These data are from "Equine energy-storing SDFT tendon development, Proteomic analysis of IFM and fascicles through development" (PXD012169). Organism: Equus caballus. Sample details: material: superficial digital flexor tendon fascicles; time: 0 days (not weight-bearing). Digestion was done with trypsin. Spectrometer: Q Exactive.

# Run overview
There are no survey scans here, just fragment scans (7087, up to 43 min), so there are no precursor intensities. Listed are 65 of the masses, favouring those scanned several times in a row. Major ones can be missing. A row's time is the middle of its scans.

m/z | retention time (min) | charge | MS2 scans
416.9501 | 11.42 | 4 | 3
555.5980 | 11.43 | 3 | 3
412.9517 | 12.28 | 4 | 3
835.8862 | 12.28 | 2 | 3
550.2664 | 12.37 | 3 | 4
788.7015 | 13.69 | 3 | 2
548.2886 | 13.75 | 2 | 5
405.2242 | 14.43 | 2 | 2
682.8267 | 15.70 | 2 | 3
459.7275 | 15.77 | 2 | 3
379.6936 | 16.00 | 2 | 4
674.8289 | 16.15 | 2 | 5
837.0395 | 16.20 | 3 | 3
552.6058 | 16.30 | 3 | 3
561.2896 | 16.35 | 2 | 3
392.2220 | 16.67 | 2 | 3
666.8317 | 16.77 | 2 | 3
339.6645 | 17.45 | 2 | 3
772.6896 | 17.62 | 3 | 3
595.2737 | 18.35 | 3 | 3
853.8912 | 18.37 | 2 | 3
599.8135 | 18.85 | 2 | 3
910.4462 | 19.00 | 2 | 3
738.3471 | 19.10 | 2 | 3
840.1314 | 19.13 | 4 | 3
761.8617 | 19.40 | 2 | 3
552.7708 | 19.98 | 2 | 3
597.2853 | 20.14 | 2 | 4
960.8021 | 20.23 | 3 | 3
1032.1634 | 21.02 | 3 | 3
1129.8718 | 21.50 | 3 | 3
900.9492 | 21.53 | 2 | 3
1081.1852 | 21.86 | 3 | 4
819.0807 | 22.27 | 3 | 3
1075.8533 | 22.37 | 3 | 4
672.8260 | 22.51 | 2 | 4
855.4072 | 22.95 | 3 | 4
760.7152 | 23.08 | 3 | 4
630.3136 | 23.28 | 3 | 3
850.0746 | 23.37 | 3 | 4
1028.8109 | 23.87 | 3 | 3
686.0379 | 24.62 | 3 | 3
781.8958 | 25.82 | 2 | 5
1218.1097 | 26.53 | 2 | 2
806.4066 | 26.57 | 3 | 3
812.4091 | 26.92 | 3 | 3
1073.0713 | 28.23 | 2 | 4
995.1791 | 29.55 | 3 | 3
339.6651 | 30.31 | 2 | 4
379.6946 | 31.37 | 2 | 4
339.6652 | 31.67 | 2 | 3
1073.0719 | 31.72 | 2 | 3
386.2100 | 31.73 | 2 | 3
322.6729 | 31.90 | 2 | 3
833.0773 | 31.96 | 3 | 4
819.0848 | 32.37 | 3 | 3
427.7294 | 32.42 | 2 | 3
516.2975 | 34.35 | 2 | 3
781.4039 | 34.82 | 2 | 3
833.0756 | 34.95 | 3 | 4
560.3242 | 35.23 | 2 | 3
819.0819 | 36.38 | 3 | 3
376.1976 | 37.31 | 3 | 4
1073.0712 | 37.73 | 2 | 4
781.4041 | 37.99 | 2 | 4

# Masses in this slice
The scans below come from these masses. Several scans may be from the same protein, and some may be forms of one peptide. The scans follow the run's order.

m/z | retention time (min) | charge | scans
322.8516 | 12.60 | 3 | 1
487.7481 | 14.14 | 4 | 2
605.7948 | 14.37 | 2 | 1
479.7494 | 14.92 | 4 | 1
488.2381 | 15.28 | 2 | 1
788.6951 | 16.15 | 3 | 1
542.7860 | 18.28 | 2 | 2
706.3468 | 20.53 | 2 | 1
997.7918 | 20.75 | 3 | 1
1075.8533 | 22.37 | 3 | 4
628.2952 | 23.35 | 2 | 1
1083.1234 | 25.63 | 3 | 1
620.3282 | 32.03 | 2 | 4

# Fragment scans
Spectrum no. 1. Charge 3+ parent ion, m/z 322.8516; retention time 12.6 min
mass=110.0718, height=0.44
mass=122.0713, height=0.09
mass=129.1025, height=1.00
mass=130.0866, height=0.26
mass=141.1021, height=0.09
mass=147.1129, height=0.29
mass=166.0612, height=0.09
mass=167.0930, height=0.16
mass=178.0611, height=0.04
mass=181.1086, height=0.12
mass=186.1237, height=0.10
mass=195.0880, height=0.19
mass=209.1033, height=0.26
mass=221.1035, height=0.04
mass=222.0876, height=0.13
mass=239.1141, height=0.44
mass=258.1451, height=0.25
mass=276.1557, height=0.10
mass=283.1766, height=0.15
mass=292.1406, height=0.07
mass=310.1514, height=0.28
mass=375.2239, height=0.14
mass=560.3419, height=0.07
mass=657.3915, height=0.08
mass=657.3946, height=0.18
Marked peaks: 147.1129: y_1; 276.1557: y_2; 375.2239: y_3; 560.3419: y_5; 657.3915: y_6; 239.1141: b_2; 310.1514: b_3; 129.1025: y_1-H2O; 130.0866: y_1-NH3; 258.1451: y_2-H2O; 221.1035: b_2-H2O; 292.1406: b_3-H2O; 181.1086: internal HA-CO; 186.1237: internal GK; 209.1033: internal HA; 283.1766: internal PGK; 110.0718: imm H
Rank 1: THAPGKVEK (99%)
Source protein: Collagen alpha-1(XIV) chain (COL14A1, A0A9L0RD15)

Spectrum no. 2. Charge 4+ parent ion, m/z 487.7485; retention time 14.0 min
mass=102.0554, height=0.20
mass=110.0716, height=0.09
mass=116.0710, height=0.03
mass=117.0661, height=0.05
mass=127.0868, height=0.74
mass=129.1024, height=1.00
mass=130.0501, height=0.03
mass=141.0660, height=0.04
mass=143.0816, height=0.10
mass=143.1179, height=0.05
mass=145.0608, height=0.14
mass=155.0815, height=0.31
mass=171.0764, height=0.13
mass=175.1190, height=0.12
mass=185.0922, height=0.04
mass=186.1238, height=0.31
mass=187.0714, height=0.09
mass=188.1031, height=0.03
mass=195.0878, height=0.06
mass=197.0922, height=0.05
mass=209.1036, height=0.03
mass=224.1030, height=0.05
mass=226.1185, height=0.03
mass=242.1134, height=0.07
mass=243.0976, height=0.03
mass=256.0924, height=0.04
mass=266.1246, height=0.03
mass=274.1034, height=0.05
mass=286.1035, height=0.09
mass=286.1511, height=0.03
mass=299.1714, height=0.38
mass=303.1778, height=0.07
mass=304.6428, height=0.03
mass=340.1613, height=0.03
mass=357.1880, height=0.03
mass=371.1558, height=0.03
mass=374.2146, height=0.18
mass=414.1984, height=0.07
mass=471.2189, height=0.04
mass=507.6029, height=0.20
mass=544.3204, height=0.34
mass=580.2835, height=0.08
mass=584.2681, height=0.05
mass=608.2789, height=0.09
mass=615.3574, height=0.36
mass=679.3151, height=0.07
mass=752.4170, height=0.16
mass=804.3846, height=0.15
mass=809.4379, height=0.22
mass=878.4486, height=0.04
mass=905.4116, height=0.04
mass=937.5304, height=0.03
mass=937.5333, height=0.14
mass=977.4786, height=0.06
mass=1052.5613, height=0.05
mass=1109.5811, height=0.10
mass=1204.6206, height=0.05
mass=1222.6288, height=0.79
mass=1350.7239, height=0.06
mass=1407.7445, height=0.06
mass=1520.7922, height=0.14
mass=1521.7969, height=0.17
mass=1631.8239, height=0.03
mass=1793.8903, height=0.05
Marked peaks: 175.1190: y_1; 303.1778: y_3; 374.2146: y_4; 544.3204: y_6; 615.3574: y_7; 752.4170: y_8; 809.4379: y_9; 937.5333: y_10; 1052.5613: y_11; 1109.5811: y_12; 1222.6288: y_13; 1350.7239: y_14; 1407.7445: y_15; 1520.7922: y_16; 507.6029: y_16³⁺; 1793.8903: y_19; 155.0815: b_2; 242.1134: b_3; 286.1511: y_3-NH3; 357.1880: y_4-NH3; 1204.6206: y_13-H2O; 1631.8239: y_17-H2O; 224.1030: b_3-H2O; 127.0868: a_2; 117.0661: internal SG-CO; 143.0816: internal P(+15.99)G-CO; 145.0608: internal SG; 171.0764: internal P(+15.99)G; 185.0922: internal PS; 186.1238: internal GK; 187.0714: internal GE; 195.0878: internal GH; 209.1036: internal HA; 243.0976: internal EP(+15.99); 256.0924: internal SGE-H2O; 266.1246: internal GHA; 274.1034: internal SGE; 286.1035: internal P(+15.99)GD; 299.1714: internal P(+15.99)GK; 371.1558: internal PSGE; 414.1984: internal KP(+15.99)GD; 471.2189: internal P(+15.99)GDKG; 584.2681: internal P(+15.99)GKP(+15.99)GD; 608.2789: internal P(+15.99)GDKGH; 102.0554: imm E; 110.0716: imm H; 1521.7969: y_16+i
Rank 1: GPSGEP(+15.99)GKP(+15.99)GDKGHAGLAGAR (85%)
Source protein: Collagen type I alpha 2 chain (COL1A2, F6RTI8)

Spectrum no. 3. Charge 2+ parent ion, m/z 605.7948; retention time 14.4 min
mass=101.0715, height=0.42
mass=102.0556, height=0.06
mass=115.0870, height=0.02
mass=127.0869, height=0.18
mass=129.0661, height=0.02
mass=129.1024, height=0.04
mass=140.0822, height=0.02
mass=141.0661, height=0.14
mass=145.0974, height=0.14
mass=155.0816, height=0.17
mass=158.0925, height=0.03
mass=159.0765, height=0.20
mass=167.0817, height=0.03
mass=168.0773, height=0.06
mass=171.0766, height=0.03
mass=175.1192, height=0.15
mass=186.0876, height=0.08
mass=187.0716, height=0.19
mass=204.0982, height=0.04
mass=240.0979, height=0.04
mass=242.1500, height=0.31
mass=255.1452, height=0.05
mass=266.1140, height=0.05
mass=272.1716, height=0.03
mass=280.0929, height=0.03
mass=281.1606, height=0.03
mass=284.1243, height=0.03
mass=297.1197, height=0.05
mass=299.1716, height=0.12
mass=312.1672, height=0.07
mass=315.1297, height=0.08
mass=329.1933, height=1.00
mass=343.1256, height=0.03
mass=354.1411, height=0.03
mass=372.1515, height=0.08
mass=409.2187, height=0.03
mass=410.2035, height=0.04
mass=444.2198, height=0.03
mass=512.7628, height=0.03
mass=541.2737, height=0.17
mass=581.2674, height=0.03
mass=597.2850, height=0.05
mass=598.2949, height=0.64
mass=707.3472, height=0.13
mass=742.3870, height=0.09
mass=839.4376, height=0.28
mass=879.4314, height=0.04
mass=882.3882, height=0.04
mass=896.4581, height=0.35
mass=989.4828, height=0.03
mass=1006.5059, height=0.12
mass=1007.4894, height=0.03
Marked peaks: 175.1192: y_1; 272.1716: y_2; 329.1933: y_3; 444.2198: y_4; 541.2737: y_5; 598.2949: y_6; 839.4376: y_8; 896.4581: y_9; 512.7628: y_10²⁺; 187.0716: b_2; 315.1297: b_3; 372.1515: b_4; 882.3882: b_9; 158.0925: y_1-NH3; 255.1452: y_2-NH3; 312.1672: y_3-NH3; 581.2674: y_6-NH3; 879.4314: y_9-NH3; 1006.5059: y_10-H2O; 1007.4894: y_10-NH3; 297.1197: b_3-H2O; 354.1411: b_4-H2O; 159.0765: a_2; 597.2850: precursor-NH3²⁺; 127.0869: internal GP-CO; 155.0816: internal GP; 171.0766: internal GP(+15.99); 186.0876: internal QG; 242.1500: internal P(+15.99)K; 299.1716: internal GP(+15.99)K; 101.0715: imm Q; 102.0556: imm E
Rank 1: GEQGP(+15.99)KGPDGPR (60%)
Source protein: Collagen alpha-1(XIV) chain (COL14A1, A0A9L0RD15), if the peptide is right

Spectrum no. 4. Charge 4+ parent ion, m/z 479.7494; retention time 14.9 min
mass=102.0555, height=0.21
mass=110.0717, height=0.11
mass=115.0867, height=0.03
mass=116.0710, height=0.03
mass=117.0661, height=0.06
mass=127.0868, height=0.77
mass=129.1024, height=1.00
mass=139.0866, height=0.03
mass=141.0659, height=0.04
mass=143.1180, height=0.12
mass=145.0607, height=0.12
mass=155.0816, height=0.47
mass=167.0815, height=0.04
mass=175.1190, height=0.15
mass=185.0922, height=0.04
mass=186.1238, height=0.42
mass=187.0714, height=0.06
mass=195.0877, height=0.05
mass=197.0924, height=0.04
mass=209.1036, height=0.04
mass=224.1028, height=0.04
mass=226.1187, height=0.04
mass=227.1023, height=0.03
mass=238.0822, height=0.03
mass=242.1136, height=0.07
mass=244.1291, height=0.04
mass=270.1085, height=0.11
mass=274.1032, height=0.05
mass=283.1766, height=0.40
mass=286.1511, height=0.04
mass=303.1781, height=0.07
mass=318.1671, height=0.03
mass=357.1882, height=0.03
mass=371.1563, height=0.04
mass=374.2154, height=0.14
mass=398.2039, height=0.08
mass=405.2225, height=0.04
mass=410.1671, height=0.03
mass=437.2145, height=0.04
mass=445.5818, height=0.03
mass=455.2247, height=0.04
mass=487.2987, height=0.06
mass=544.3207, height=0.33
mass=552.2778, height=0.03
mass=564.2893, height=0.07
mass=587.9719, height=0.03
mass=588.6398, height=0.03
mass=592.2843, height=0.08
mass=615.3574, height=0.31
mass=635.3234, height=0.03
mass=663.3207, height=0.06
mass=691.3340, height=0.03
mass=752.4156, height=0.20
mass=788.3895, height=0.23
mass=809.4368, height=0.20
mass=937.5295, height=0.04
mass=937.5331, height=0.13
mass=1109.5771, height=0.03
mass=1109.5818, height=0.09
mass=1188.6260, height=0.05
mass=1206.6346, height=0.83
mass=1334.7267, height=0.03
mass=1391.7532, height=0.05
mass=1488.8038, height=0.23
Relative to scan 2, this peptide measures about 32.00 Da lighter. Shared peaks include scan 2's y_3, y_4, y_6, y_7, y_8, y_9, y_10 and y_12. Moved by the same mass: that scan's y_16 to 1488.8038.
Marked peaks: 175.1190: y_1; 303.1781: y_3; 374.2154: y_4; 487.2987: y_5; 544.3207: y_6; 615.3574: y_7; 752.4156: y_8; 809.4368: y_9; 405.2225: y_9²⁺; 937.5331: y_10; 1109.5818: y_12; 1206.6346: y_13; 1334.7267: y_14; 445.5818: y_14³⁺; 1391.7532: y_15; 1488.8038: y_16; 587.9719: y_19³⁺; 155.0816: b_2; 242.1136: b_3; 286.1511: y_3-NH3; 357.1882: y_4-NH3; 1188.6260: y_13-H2O; 224.1028: b_3-H2O; 410.1671: b_5-H2O; 127.0868: a_2; 117.0661: internal SG-CO; 145.0607: internal SG; 167.0815: internal PS-H2O; 185.0922: internal PS; 186.1238: internal GK; 187.0714: internal GE; 195.0877: internal GH; 209.1036: internal HA; 227.1023: internal EP; 244.1291: internal DK; 270.1085: internal PGD; 274.1032: internal SGE; 283.1766: internal PGK; 371.1563: internal PSGE; 398.2039: internal KPGD; 455.2247: internal PGDKG; 552.2778: internal PGKPGD; 592.2843: internal PGDKGH; 102.0555: imm E; 110.0717: imm H
Rank 1: GPSGEPGKPGDKGHAGLAGAR (99%)
Source protein: Collagen type I alpha 2 chain (COL1A2, F6RTI8)

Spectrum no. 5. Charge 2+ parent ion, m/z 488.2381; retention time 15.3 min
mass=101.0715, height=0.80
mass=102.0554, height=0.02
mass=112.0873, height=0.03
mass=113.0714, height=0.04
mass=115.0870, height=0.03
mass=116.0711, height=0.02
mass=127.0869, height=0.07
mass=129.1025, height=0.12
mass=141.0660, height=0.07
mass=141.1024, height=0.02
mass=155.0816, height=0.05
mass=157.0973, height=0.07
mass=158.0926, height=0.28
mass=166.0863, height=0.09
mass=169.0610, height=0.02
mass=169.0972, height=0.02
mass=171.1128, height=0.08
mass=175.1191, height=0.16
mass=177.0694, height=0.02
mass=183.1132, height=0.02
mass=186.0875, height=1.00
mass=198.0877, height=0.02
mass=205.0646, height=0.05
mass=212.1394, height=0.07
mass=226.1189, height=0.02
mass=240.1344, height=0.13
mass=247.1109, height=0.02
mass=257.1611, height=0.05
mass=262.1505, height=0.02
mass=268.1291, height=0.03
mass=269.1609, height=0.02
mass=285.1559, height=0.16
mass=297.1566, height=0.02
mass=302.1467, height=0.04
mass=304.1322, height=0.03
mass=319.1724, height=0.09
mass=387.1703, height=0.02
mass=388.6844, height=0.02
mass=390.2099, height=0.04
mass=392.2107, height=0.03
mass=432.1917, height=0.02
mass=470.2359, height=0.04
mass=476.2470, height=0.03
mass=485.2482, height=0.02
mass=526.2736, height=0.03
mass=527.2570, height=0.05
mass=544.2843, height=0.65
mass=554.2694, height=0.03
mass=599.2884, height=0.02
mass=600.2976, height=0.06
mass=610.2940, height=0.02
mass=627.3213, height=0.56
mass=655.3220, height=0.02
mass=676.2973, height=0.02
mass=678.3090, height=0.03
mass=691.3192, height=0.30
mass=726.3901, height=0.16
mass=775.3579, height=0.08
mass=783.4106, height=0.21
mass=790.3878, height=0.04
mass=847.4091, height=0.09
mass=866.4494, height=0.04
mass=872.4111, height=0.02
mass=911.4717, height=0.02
Marked peaks: 175.1191: y_1; 262.1505: y_2; 319.1724: y_3; 390.2099: y_4; 544.2843: y_6; 691.3192: y_7; 790.3878: y_8; 847.4091: y_9; 186.0875: b_2; 285.1559: b_3; 432.1917: b_4; 302.1467: y_3-NH3; 470.2359: y_5-NH3; 526.2736: y_6-H2O; 527.2570: y_6-NH3; 627.3213: y_7-CH4SO; 726.3901: y_8-CH4SO; 783.4106: y_9-CH4SO; 101.0715: a_1; 158.0926: a_2; 257.1611: a_3; 127.0869: internal GP-CO; 129.1025: internal GV-CO; 141.1024: internal PA-CO; 155.0816: internal GP; 157.0973: internal GV; 169.0972: internal PA; 177.0694: internal M(+15.99)G-CO; 205.0646: internal M(+15.99)G; 226.1189: internal GPA; 247.1109: internal VM(+15.99); 304.1322: internal GVM(+15.99); 112.0873: imm R-NH3
Rank 1: (+57.02)-AGVM(+15.99)GPAGSR (90%)
Source protein: Collagen type I alpha 2 chain (COL1A2, F6RTI8)

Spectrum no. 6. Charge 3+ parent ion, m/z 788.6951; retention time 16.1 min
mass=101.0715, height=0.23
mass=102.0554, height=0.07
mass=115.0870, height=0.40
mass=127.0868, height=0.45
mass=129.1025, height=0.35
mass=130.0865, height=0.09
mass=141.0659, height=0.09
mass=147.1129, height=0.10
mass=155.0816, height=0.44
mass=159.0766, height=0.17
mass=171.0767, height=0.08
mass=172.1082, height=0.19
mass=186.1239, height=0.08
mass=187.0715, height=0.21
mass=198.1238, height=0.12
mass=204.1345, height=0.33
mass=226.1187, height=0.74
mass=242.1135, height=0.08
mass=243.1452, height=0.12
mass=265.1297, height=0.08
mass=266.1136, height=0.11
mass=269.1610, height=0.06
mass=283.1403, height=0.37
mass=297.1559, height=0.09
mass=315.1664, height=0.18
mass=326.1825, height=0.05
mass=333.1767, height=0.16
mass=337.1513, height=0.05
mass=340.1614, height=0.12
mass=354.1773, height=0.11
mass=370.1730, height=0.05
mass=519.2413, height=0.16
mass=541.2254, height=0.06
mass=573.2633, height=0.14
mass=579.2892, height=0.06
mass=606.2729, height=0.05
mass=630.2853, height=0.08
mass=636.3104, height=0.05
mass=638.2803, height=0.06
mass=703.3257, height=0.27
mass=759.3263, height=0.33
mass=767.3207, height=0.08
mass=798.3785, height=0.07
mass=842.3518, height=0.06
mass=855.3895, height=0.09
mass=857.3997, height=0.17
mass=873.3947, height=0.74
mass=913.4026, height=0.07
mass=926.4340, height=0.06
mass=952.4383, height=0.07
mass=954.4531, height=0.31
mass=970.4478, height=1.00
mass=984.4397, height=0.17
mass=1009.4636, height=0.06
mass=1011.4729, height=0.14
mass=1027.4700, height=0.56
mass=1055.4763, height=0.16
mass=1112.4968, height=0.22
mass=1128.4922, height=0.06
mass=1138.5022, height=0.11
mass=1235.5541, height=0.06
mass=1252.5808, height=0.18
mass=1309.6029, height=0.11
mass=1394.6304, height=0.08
Marked peaks: 147.1129: y_1; 204.1345: y_2; 333.1767: y_3; 519.2413: y_5; 606.2729: y_6; 703.3257: y_7; 873.3947: y_9; 970.4478: y_10; 1027.4700: y_11; 1252.5808: y_13; 1309.6029: y_14; 187.0715: b_2; 573.2633: b_6; 630.2853: b_7; 759.3263: b_8; 913.4026: b_10; 984.4397: b_11; 1055.4763: b_12; 1112.4968: b_13; 1394.6304: b_16; 129.1025: y_1-H2O; 130.0865: y_1-NH3; 186.1239: y_2-H2O; 315.1664: y_3-H2O; 855.3895: y_9-H2O; 952.4383: y_10-H2O; 1009.4636: y_11-H2O; 1138.5022: y_12-NH3; 1235.5541: y_13-NH3; 159.0766: a_2; 127.0868: internal PG-CO; 155.0816: internal PG; 171.0767: internal P(+15.99)G; 198.1238: internal PQ-CO; 226.1187: internal PQ; 242.1135: internal GPS; 243.1452: internal NK; 283.1403: internal GPQ; 297.1559: internal PGAA; 340.1614: internal GPQG; 354.1773: internal AGPQ; 541.2254: internal P(+15.99)GPSGE; 101.0715: imm Q; 102.0554: imm E
Rank 1: GESGNKGEPGAAGPQGPP(+15.99)GPSGEEGK (75%)
Source protein: Collagen type I alpha 2 chain (COL1A2, F6RTI8), if the peptide is right

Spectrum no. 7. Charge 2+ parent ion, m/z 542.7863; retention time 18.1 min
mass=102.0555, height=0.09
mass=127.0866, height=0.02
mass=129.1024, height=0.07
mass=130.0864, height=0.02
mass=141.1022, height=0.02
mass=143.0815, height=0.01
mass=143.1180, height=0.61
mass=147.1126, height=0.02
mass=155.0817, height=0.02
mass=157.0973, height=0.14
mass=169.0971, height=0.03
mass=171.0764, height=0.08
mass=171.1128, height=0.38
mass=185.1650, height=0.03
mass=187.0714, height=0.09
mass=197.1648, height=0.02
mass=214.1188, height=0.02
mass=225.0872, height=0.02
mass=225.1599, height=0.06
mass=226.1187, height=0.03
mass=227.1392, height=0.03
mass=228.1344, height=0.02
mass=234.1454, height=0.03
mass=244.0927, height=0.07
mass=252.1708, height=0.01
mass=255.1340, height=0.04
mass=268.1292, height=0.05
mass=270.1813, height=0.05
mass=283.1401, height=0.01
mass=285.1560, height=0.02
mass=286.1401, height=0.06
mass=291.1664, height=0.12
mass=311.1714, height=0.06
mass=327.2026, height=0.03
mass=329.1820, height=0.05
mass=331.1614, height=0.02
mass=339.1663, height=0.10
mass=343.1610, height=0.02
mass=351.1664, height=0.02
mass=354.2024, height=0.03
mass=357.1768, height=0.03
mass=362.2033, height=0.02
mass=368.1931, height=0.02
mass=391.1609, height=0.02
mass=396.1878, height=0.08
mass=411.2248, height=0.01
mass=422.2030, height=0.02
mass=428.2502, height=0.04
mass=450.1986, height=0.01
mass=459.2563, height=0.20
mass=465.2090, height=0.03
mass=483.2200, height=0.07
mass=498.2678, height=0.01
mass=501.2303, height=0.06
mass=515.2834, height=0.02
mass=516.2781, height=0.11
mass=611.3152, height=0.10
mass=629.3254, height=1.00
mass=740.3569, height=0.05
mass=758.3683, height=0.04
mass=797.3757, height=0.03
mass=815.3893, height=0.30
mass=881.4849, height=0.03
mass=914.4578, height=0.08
Marked peaks: 147.1126: y_1; 234.1454: y_2; 291.1664: y_3; 362.2033: y_4; 459.2563: y_5; 516.2781: y_6; 629.3254: y_7; 758.3683: y_8; 815.3893: y_9; 914.4578: y_10; 171.1128: b_2; 270.1813: b_3; 327.2026: b_4; 129.1024: y_1-H2O; 130.0864: y_1-NH3; 498.2678: y_6-H2O; 611.3152: y_7-H2O; 740.3569: y_8-H2O; 797.3757: y_9-H2O; 252.1708: b_3-H2O; 143.1180: a_2; 127.0866: internal GP-CO; 141.1022: internal PA-CO; 143.0815: internal P(+15.99)G-CO; 155.0817: internal GP; 157.0973: internal VG; 169.0971: internal PA; 171.0764: internal P(+15.99)G; 187.0714: internal GE; 226.1187: internal GPA; 268.1292: internal P(+15.99)GP; 283.1401: internal GPAG; 286.1401: internal VGE; 339.1663: internal P(+15.99)GPA; 396.1878: internal P(+15.99)GPAG; 483.2200: internal P(+15.99)GPAGS; 102.0555: imm E
Rank 1: GLVGEP(+15.99)GPAGSK (90%)
Source protein: Collagen type I alpha 2 chain (COL1A2, F6RTI8)

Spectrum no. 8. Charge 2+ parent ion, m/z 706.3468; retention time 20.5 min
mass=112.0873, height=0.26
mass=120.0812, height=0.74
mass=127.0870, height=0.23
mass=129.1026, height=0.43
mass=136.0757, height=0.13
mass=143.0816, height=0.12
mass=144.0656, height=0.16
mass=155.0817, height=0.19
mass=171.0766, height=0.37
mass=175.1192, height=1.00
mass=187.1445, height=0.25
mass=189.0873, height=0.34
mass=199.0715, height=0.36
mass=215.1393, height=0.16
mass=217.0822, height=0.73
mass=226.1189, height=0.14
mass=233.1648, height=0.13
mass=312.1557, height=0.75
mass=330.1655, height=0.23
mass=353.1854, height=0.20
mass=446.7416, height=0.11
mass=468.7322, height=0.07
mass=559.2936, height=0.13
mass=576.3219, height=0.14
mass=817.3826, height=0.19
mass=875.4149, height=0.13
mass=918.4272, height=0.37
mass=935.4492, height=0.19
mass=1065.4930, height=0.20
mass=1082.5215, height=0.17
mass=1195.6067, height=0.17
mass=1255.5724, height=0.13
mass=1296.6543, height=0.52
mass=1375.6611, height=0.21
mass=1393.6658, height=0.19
Marked peaks: 175.1192: y_1; 576.3219: y_5; 353.1854: y_6²⁺; 935.4492: y_8; 1082.5215: y_9; 1195.6067: y_10; 1296.6543: y_11; 217.0822: b_2; 330.1655: b_3; 559.2936: y_5-NH3; 817.3826: y_7-NH3; 918.4272: y_8-NH3; 1065.4930: y_9-NH3; 199.0715: b_2-H2O; 312.1557: b_3-H2O; 189.0873: a_2; 187.1445: internal TL-CO; 215.1393: internal TL; 112.0873: imm R-NH3; 120.0812: imm F
Rank 1: DTLFTEESGTRR (99%)
Source protein: Collagen alpha-1(XIV) chain (COL14A1, A0A9L0RD15)

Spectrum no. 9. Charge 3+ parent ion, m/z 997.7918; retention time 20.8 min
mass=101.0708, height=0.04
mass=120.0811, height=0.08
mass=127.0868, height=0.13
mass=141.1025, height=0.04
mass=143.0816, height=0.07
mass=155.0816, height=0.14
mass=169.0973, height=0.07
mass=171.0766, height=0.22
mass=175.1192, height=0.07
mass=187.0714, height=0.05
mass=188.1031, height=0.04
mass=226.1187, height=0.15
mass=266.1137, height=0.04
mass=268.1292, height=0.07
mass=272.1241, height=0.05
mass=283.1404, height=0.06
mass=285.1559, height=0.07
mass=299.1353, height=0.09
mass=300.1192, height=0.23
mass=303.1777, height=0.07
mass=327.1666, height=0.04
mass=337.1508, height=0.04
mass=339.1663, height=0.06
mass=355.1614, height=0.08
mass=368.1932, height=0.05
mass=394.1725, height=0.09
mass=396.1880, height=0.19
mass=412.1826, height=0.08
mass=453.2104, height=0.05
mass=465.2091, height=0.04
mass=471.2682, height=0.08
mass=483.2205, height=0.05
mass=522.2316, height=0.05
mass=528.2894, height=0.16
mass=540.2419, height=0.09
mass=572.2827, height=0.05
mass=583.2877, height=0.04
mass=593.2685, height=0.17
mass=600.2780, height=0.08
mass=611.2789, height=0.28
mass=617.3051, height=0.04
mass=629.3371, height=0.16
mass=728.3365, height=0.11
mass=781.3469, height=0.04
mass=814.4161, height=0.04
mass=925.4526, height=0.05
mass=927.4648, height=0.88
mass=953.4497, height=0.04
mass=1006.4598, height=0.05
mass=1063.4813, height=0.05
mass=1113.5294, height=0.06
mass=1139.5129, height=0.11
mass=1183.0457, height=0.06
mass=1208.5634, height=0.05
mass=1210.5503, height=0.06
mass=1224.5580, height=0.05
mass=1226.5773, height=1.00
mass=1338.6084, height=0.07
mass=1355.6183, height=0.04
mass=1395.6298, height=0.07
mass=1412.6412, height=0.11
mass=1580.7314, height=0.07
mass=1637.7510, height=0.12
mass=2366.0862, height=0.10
Marked peaks: 175.1192: y_1; 303.1777: y_3; 471.2682: y_5; 528.2894: y_6; 629.3371: y_7; 814.4161: y_9; 927.4648: y_10; 1113.5294: y_12; 1226.5773: y_13; 1355.6183: y_14; 1412.6412: y_15; 155.0816: b_2; 268.1292: b_3; 396.1880: b_5; 483.2205: b_6; 540.2419: b_7; 611.2789: b_8; 781.3469: b_10; 1006.4598: b_12; 1063.4813: b_13; 1210.5503: b_14; 1338.6084: b_15; 1395.6298: b_16; 1208.5634: y_13-H2O; 465.2091: b_6-H2O; 522.2316: b_7-H2O; 593.2685: b_8-H2O; 127.0868: a_2; 368.1932: a_5; 583.2877: a_8; 141.1025: internal PA-CO; 143.0816: internal P(+15.99)G-CO; 169.0973: internal PA; 171.0766: internal P(+15.99)G; 187.0714: internal GE; 226.1187: internal PQ; 283.1404: internal GPQ; 299.1353: internal QGP(+15.99); 300.1192: internal GEP(+15.99); 327.1666: internal TGPA; 339.1663: internal PP(+15.99)GA; 453.2104: internal P(+15.99)GPQG; 600.2780: internal P(+15.99)GPQGF; 101.0708: imm Q; 120.0811: imm F
Rank 1: GPP(+15.99)GASGAP(+15.99)GPQGFQGP(+15.99)AGEP(+15.99)GEP(+15.99)GQTGPAGAR (70%)
Source protein: Collagen type I alpha 2 chain (COL1A2, F6RTI8), if the peptide is right

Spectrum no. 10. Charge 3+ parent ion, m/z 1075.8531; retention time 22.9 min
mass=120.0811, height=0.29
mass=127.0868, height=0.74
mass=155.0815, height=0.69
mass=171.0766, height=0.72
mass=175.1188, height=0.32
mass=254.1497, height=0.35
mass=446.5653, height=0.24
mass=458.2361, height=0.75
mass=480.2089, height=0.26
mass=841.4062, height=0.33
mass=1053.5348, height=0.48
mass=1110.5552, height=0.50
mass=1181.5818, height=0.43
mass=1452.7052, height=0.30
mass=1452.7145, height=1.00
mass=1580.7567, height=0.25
Marked peaks: 175.1188: y_1; 458.2361: y_4; 1053.5348: y_11; 1110.5552: y_12; 1181.5818: y_13; 1452.7052: y_16; 1580.7567: y_18; 155.0815: b_2; 127.0868: a_2; 171.0766: internal P(+15.99)G; 480.2089: internal PP(+15.99)GPD
Rank 1: GPSGPP(+15.99)GPDGNKGEP(+15.99)GVLGAP(+15.99)GTAGPSGPSGLPGER (30%)
Source protein: Collagen type I alpha 2 chain (COL1A2, F6RTI8), if the peptide is right

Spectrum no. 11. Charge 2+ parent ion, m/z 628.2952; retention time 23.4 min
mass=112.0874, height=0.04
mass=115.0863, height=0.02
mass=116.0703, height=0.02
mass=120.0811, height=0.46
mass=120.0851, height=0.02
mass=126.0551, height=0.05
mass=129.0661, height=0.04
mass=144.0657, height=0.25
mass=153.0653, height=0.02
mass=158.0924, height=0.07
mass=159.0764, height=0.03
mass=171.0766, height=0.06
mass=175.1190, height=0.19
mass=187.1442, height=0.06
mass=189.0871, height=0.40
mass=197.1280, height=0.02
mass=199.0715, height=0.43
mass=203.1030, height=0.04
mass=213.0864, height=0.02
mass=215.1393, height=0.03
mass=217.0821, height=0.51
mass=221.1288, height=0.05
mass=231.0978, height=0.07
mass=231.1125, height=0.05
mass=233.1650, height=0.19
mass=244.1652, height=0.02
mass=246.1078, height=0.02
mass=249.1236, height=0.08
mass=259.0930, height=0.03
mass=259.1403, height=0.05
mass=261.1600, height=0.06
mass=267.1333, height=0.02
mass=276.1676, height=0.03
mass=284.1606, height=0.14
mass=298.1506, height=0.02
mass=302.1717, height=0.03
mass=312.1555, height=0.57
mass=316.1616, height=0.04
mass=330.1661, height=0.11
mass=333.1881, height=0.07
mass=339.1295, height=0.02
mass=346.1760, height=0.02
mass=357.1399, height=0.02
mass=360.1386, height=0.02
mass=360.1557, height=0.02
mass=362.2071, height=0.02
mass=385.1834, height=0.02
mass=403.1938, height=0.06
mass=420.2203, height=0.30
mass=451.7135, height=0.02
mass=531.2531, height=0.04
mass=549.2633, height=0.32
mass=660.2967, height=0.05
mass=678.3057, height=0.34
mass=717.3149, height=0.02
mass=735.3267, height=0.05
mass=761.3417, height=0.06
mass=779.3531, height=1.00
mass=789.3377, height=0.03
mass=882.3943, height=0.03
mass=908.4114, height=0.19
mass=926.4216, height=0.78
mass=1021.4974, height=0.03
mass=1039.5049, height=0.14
Compared with scan 8, the neutral mass is about 156.10 Da lighter. Shared peaks include that scan's b_2, b_3 and y_1. Shifted by that mass: scan 8's y_5 to 420.2203 (y_4 here), y_8 to 779.3531 (y_7 here), y_9 to 926.4216 (y_8 here), y_10 to 1039.5049 (y_9 here).
Marked peaks: 175.1190: y_1; 276.1676: y_2; 333.1881: y_3; 420.2203: y_4; 549.2633: y_5; 678.3057: y_6; 779.3531: y_7; 926.4216: y_8; 1039.5049: y_9; 217.0821: b_2; 330.1661: b_3; 158.0924: y_1-NH3; 259.1403: y_2-NH3; 316.1616: y_3-NH3; 403.1938: y_4-NH3; 531.2531: y_5-H2O; 660.2967: y_6-H2O; 761.3417: y_7-H2O; 908.4114: y_8-H2O; 1021.4974: y_9-H2O; 199.0715: b_2-H2O; 312.1555: b_3-H2O; 189.0871: a_2; 302.1717: a_3; 159.0764: internal GT; 187.1442: internal TL-CO; 197.1280: internal TL-H2O; 203.1030: internal TE-CO; 213.0864: internal TE-H2O; 215.1393: internal TL; 221.1288: internal FT-CO; 231.0978: internal TE; 231.1125: internal FT-H2O; 233.1650: internal LF-CO; 246.1078: internal SGT; 249.1236: internal FT; 259.0930: internal EE; 261.1600: internal LF; 360.1386: internal TEE; 362.2071: internal TLF; 112.0874: imm R-NH3; 120.0811: imm F
Rank 1: DTLFTEESGTR (99%)
Source protein: Collagen alpha-1(XIV) chain (COL14A1, A0A9L0RD15)

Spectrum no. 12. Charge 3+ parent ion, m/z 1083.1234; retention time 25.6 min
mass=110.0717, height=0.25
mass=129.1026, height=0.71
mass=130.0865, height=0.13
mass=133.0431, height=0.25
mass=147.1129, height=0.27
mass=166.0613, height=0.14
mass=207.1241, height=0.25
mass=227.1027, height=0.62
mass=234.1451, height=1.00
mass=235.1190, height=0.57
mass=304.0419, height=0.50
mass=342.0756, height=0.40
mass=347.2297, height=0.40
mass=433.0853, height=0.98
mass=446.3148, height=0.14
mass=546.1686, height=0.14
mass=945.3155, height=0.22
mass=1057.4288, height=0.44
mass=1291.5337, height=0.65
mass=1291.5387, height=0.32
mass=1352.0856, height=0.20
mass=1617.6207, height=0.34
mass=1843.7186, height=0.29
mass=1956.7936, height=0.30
Marked peaks: 147.1129: y_1; 234.1451: y_2; 347.2297: y_3; 1057.4288: y_9; 1291.5387: y_11; 304.0419: b_2; 433.0853: b_3; 546.1686: b_4; 1617.6207: b_13; 1843.7186: b_15; 129.1026: y_1-H2O; 130.0865: y_1-NH3; 207.1241: internal PH-CO; 227.1027: internal PE; 235.1190: internal PH; 110.0717: imm H; 133.0431: imm C(cam)
Rank 1: C(+39.99)C(+57.02)ELPALRDEETC(+57.02)PELPHSC(+57.02)SC(+57.02)SEISK (40%)
Source protein: Collagen alpha-1(XIV) chain (COL14A1, A0A9L0RD15), if the peptide is right

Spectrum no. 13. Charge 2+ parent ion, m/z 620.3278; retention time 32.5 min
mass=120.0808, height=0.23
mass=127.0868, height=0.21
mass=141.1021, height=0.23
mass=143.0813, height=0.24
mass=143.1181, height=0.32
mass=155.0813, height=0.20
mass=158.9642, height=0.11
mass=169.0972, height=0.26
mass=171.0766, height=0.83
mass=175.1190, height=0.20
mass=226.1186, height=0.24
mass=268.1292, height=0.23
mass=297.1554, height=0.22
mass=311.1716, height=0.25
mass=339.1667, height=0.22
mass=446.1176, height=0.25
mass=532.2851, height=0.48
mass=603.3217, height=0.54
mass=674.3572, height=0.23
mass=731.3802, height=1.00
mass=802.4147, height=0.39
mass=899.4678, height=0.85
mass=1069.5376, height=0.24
Marked peaks: 175.1190: y_1; 532.2851: y_6; 603.3217: y_7; 674.3572: y_8; 731.3802: y_9; 802.4147: y_10; 899.4678: y_11; 1069.5376: y_13; 143.1181: a_2; 127.0868: internal GP-CO; 141.1021: internal PA-CO; 143.0813: internal AA; 155.0813: internal GP; 169.0972: internal PA; 171.0766: internal P(+15.99)G; 226.1186: internal GPA; 268.1292: internal P(+15.99)GP; 297.1554: internal PAGA; 339.1667: internal P(+15.99)GPA
Rank 1: GIP(+15.99)GPAGAAGATGAR (70%)
Source protein: Collagen type I alpha 2 chain (COL1A2, F6RTI8), if the peptide is right

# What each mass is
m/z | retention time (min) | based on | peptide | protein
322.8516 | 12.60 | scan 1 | THAPGKVEK | COL14A1
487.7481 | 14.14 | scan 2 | GPSGEP(+15.99)GKP(+15.99)GDKGHAGLAGAR | COL1A2
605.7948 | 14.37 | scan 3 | GEQGP(+15.99)KGPDGPR (uncertain) | COL14A1, if the peptide is right
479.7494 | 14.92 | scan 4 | GPSGEPGKPGDKGHAGLAGAR | COL1A2
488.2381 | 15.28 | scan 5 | (+57.02)-AGVM(+15.99)GPAGSR | COL1A2
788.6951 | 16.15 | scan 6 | GESGNKGEPGAAGPQGPP(+15.99)GPSGEEGK (uncertain) | COL1A2, if the peptide is right
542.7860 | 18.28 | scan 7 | GLVGEP(+15.99)GPAGSK | COL1A2
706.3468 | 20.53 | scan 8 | DTLFTEESGTRR | COL14A1
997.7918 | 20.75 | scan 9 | GPP(+15.99)GASGAP(+15.99)GPQGFQGP(+15.99)AGEP(+15.99)GEP(+15.99)GQTGPAGAR (uncertain) | COL1A2, if the peptide is right
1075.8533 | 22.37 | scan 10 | GPSGPP(+15.99)GPDGNKGEP(+15.99)GVLGAP(+15.99)GTAGPSGPSGLPGER (only a guess) | COL1A2, if the peptide is right
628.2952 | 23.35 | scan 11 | DTLFTEESGTR | COL14A1
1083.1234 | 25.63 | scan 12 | C(+39.99)C(+57.02)ELPALRDEETC(+57.02)PELPHSC(+57.02)SC(+57.02)SEISK (only a guess) | COL14A1, if the peptide is right
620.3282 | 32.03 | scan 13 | GIP(+15.99)GPAGAAGATGAR (uncertain) | COL1A2, if the peptide is right

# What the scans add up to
- Scans 1, 8 and 11: 3 peptides of Collagen alpha-1(XIV) chain (COL14A1, A0A9L0RD15). These scans cover residues 374-382 and 1121-1132 of its 1796 residues. Scans 3 and 12 may belong here too.
- Scans 2, 4, 5 and 7: 3 peptides of Collagen type I alpha 2 chain (COL1A2, F6RTI8). These scans cover residues 341-352, 412-421 and 497-517 of its 1364 residues. Scans 6, 9, 10 and 13 may belong here too.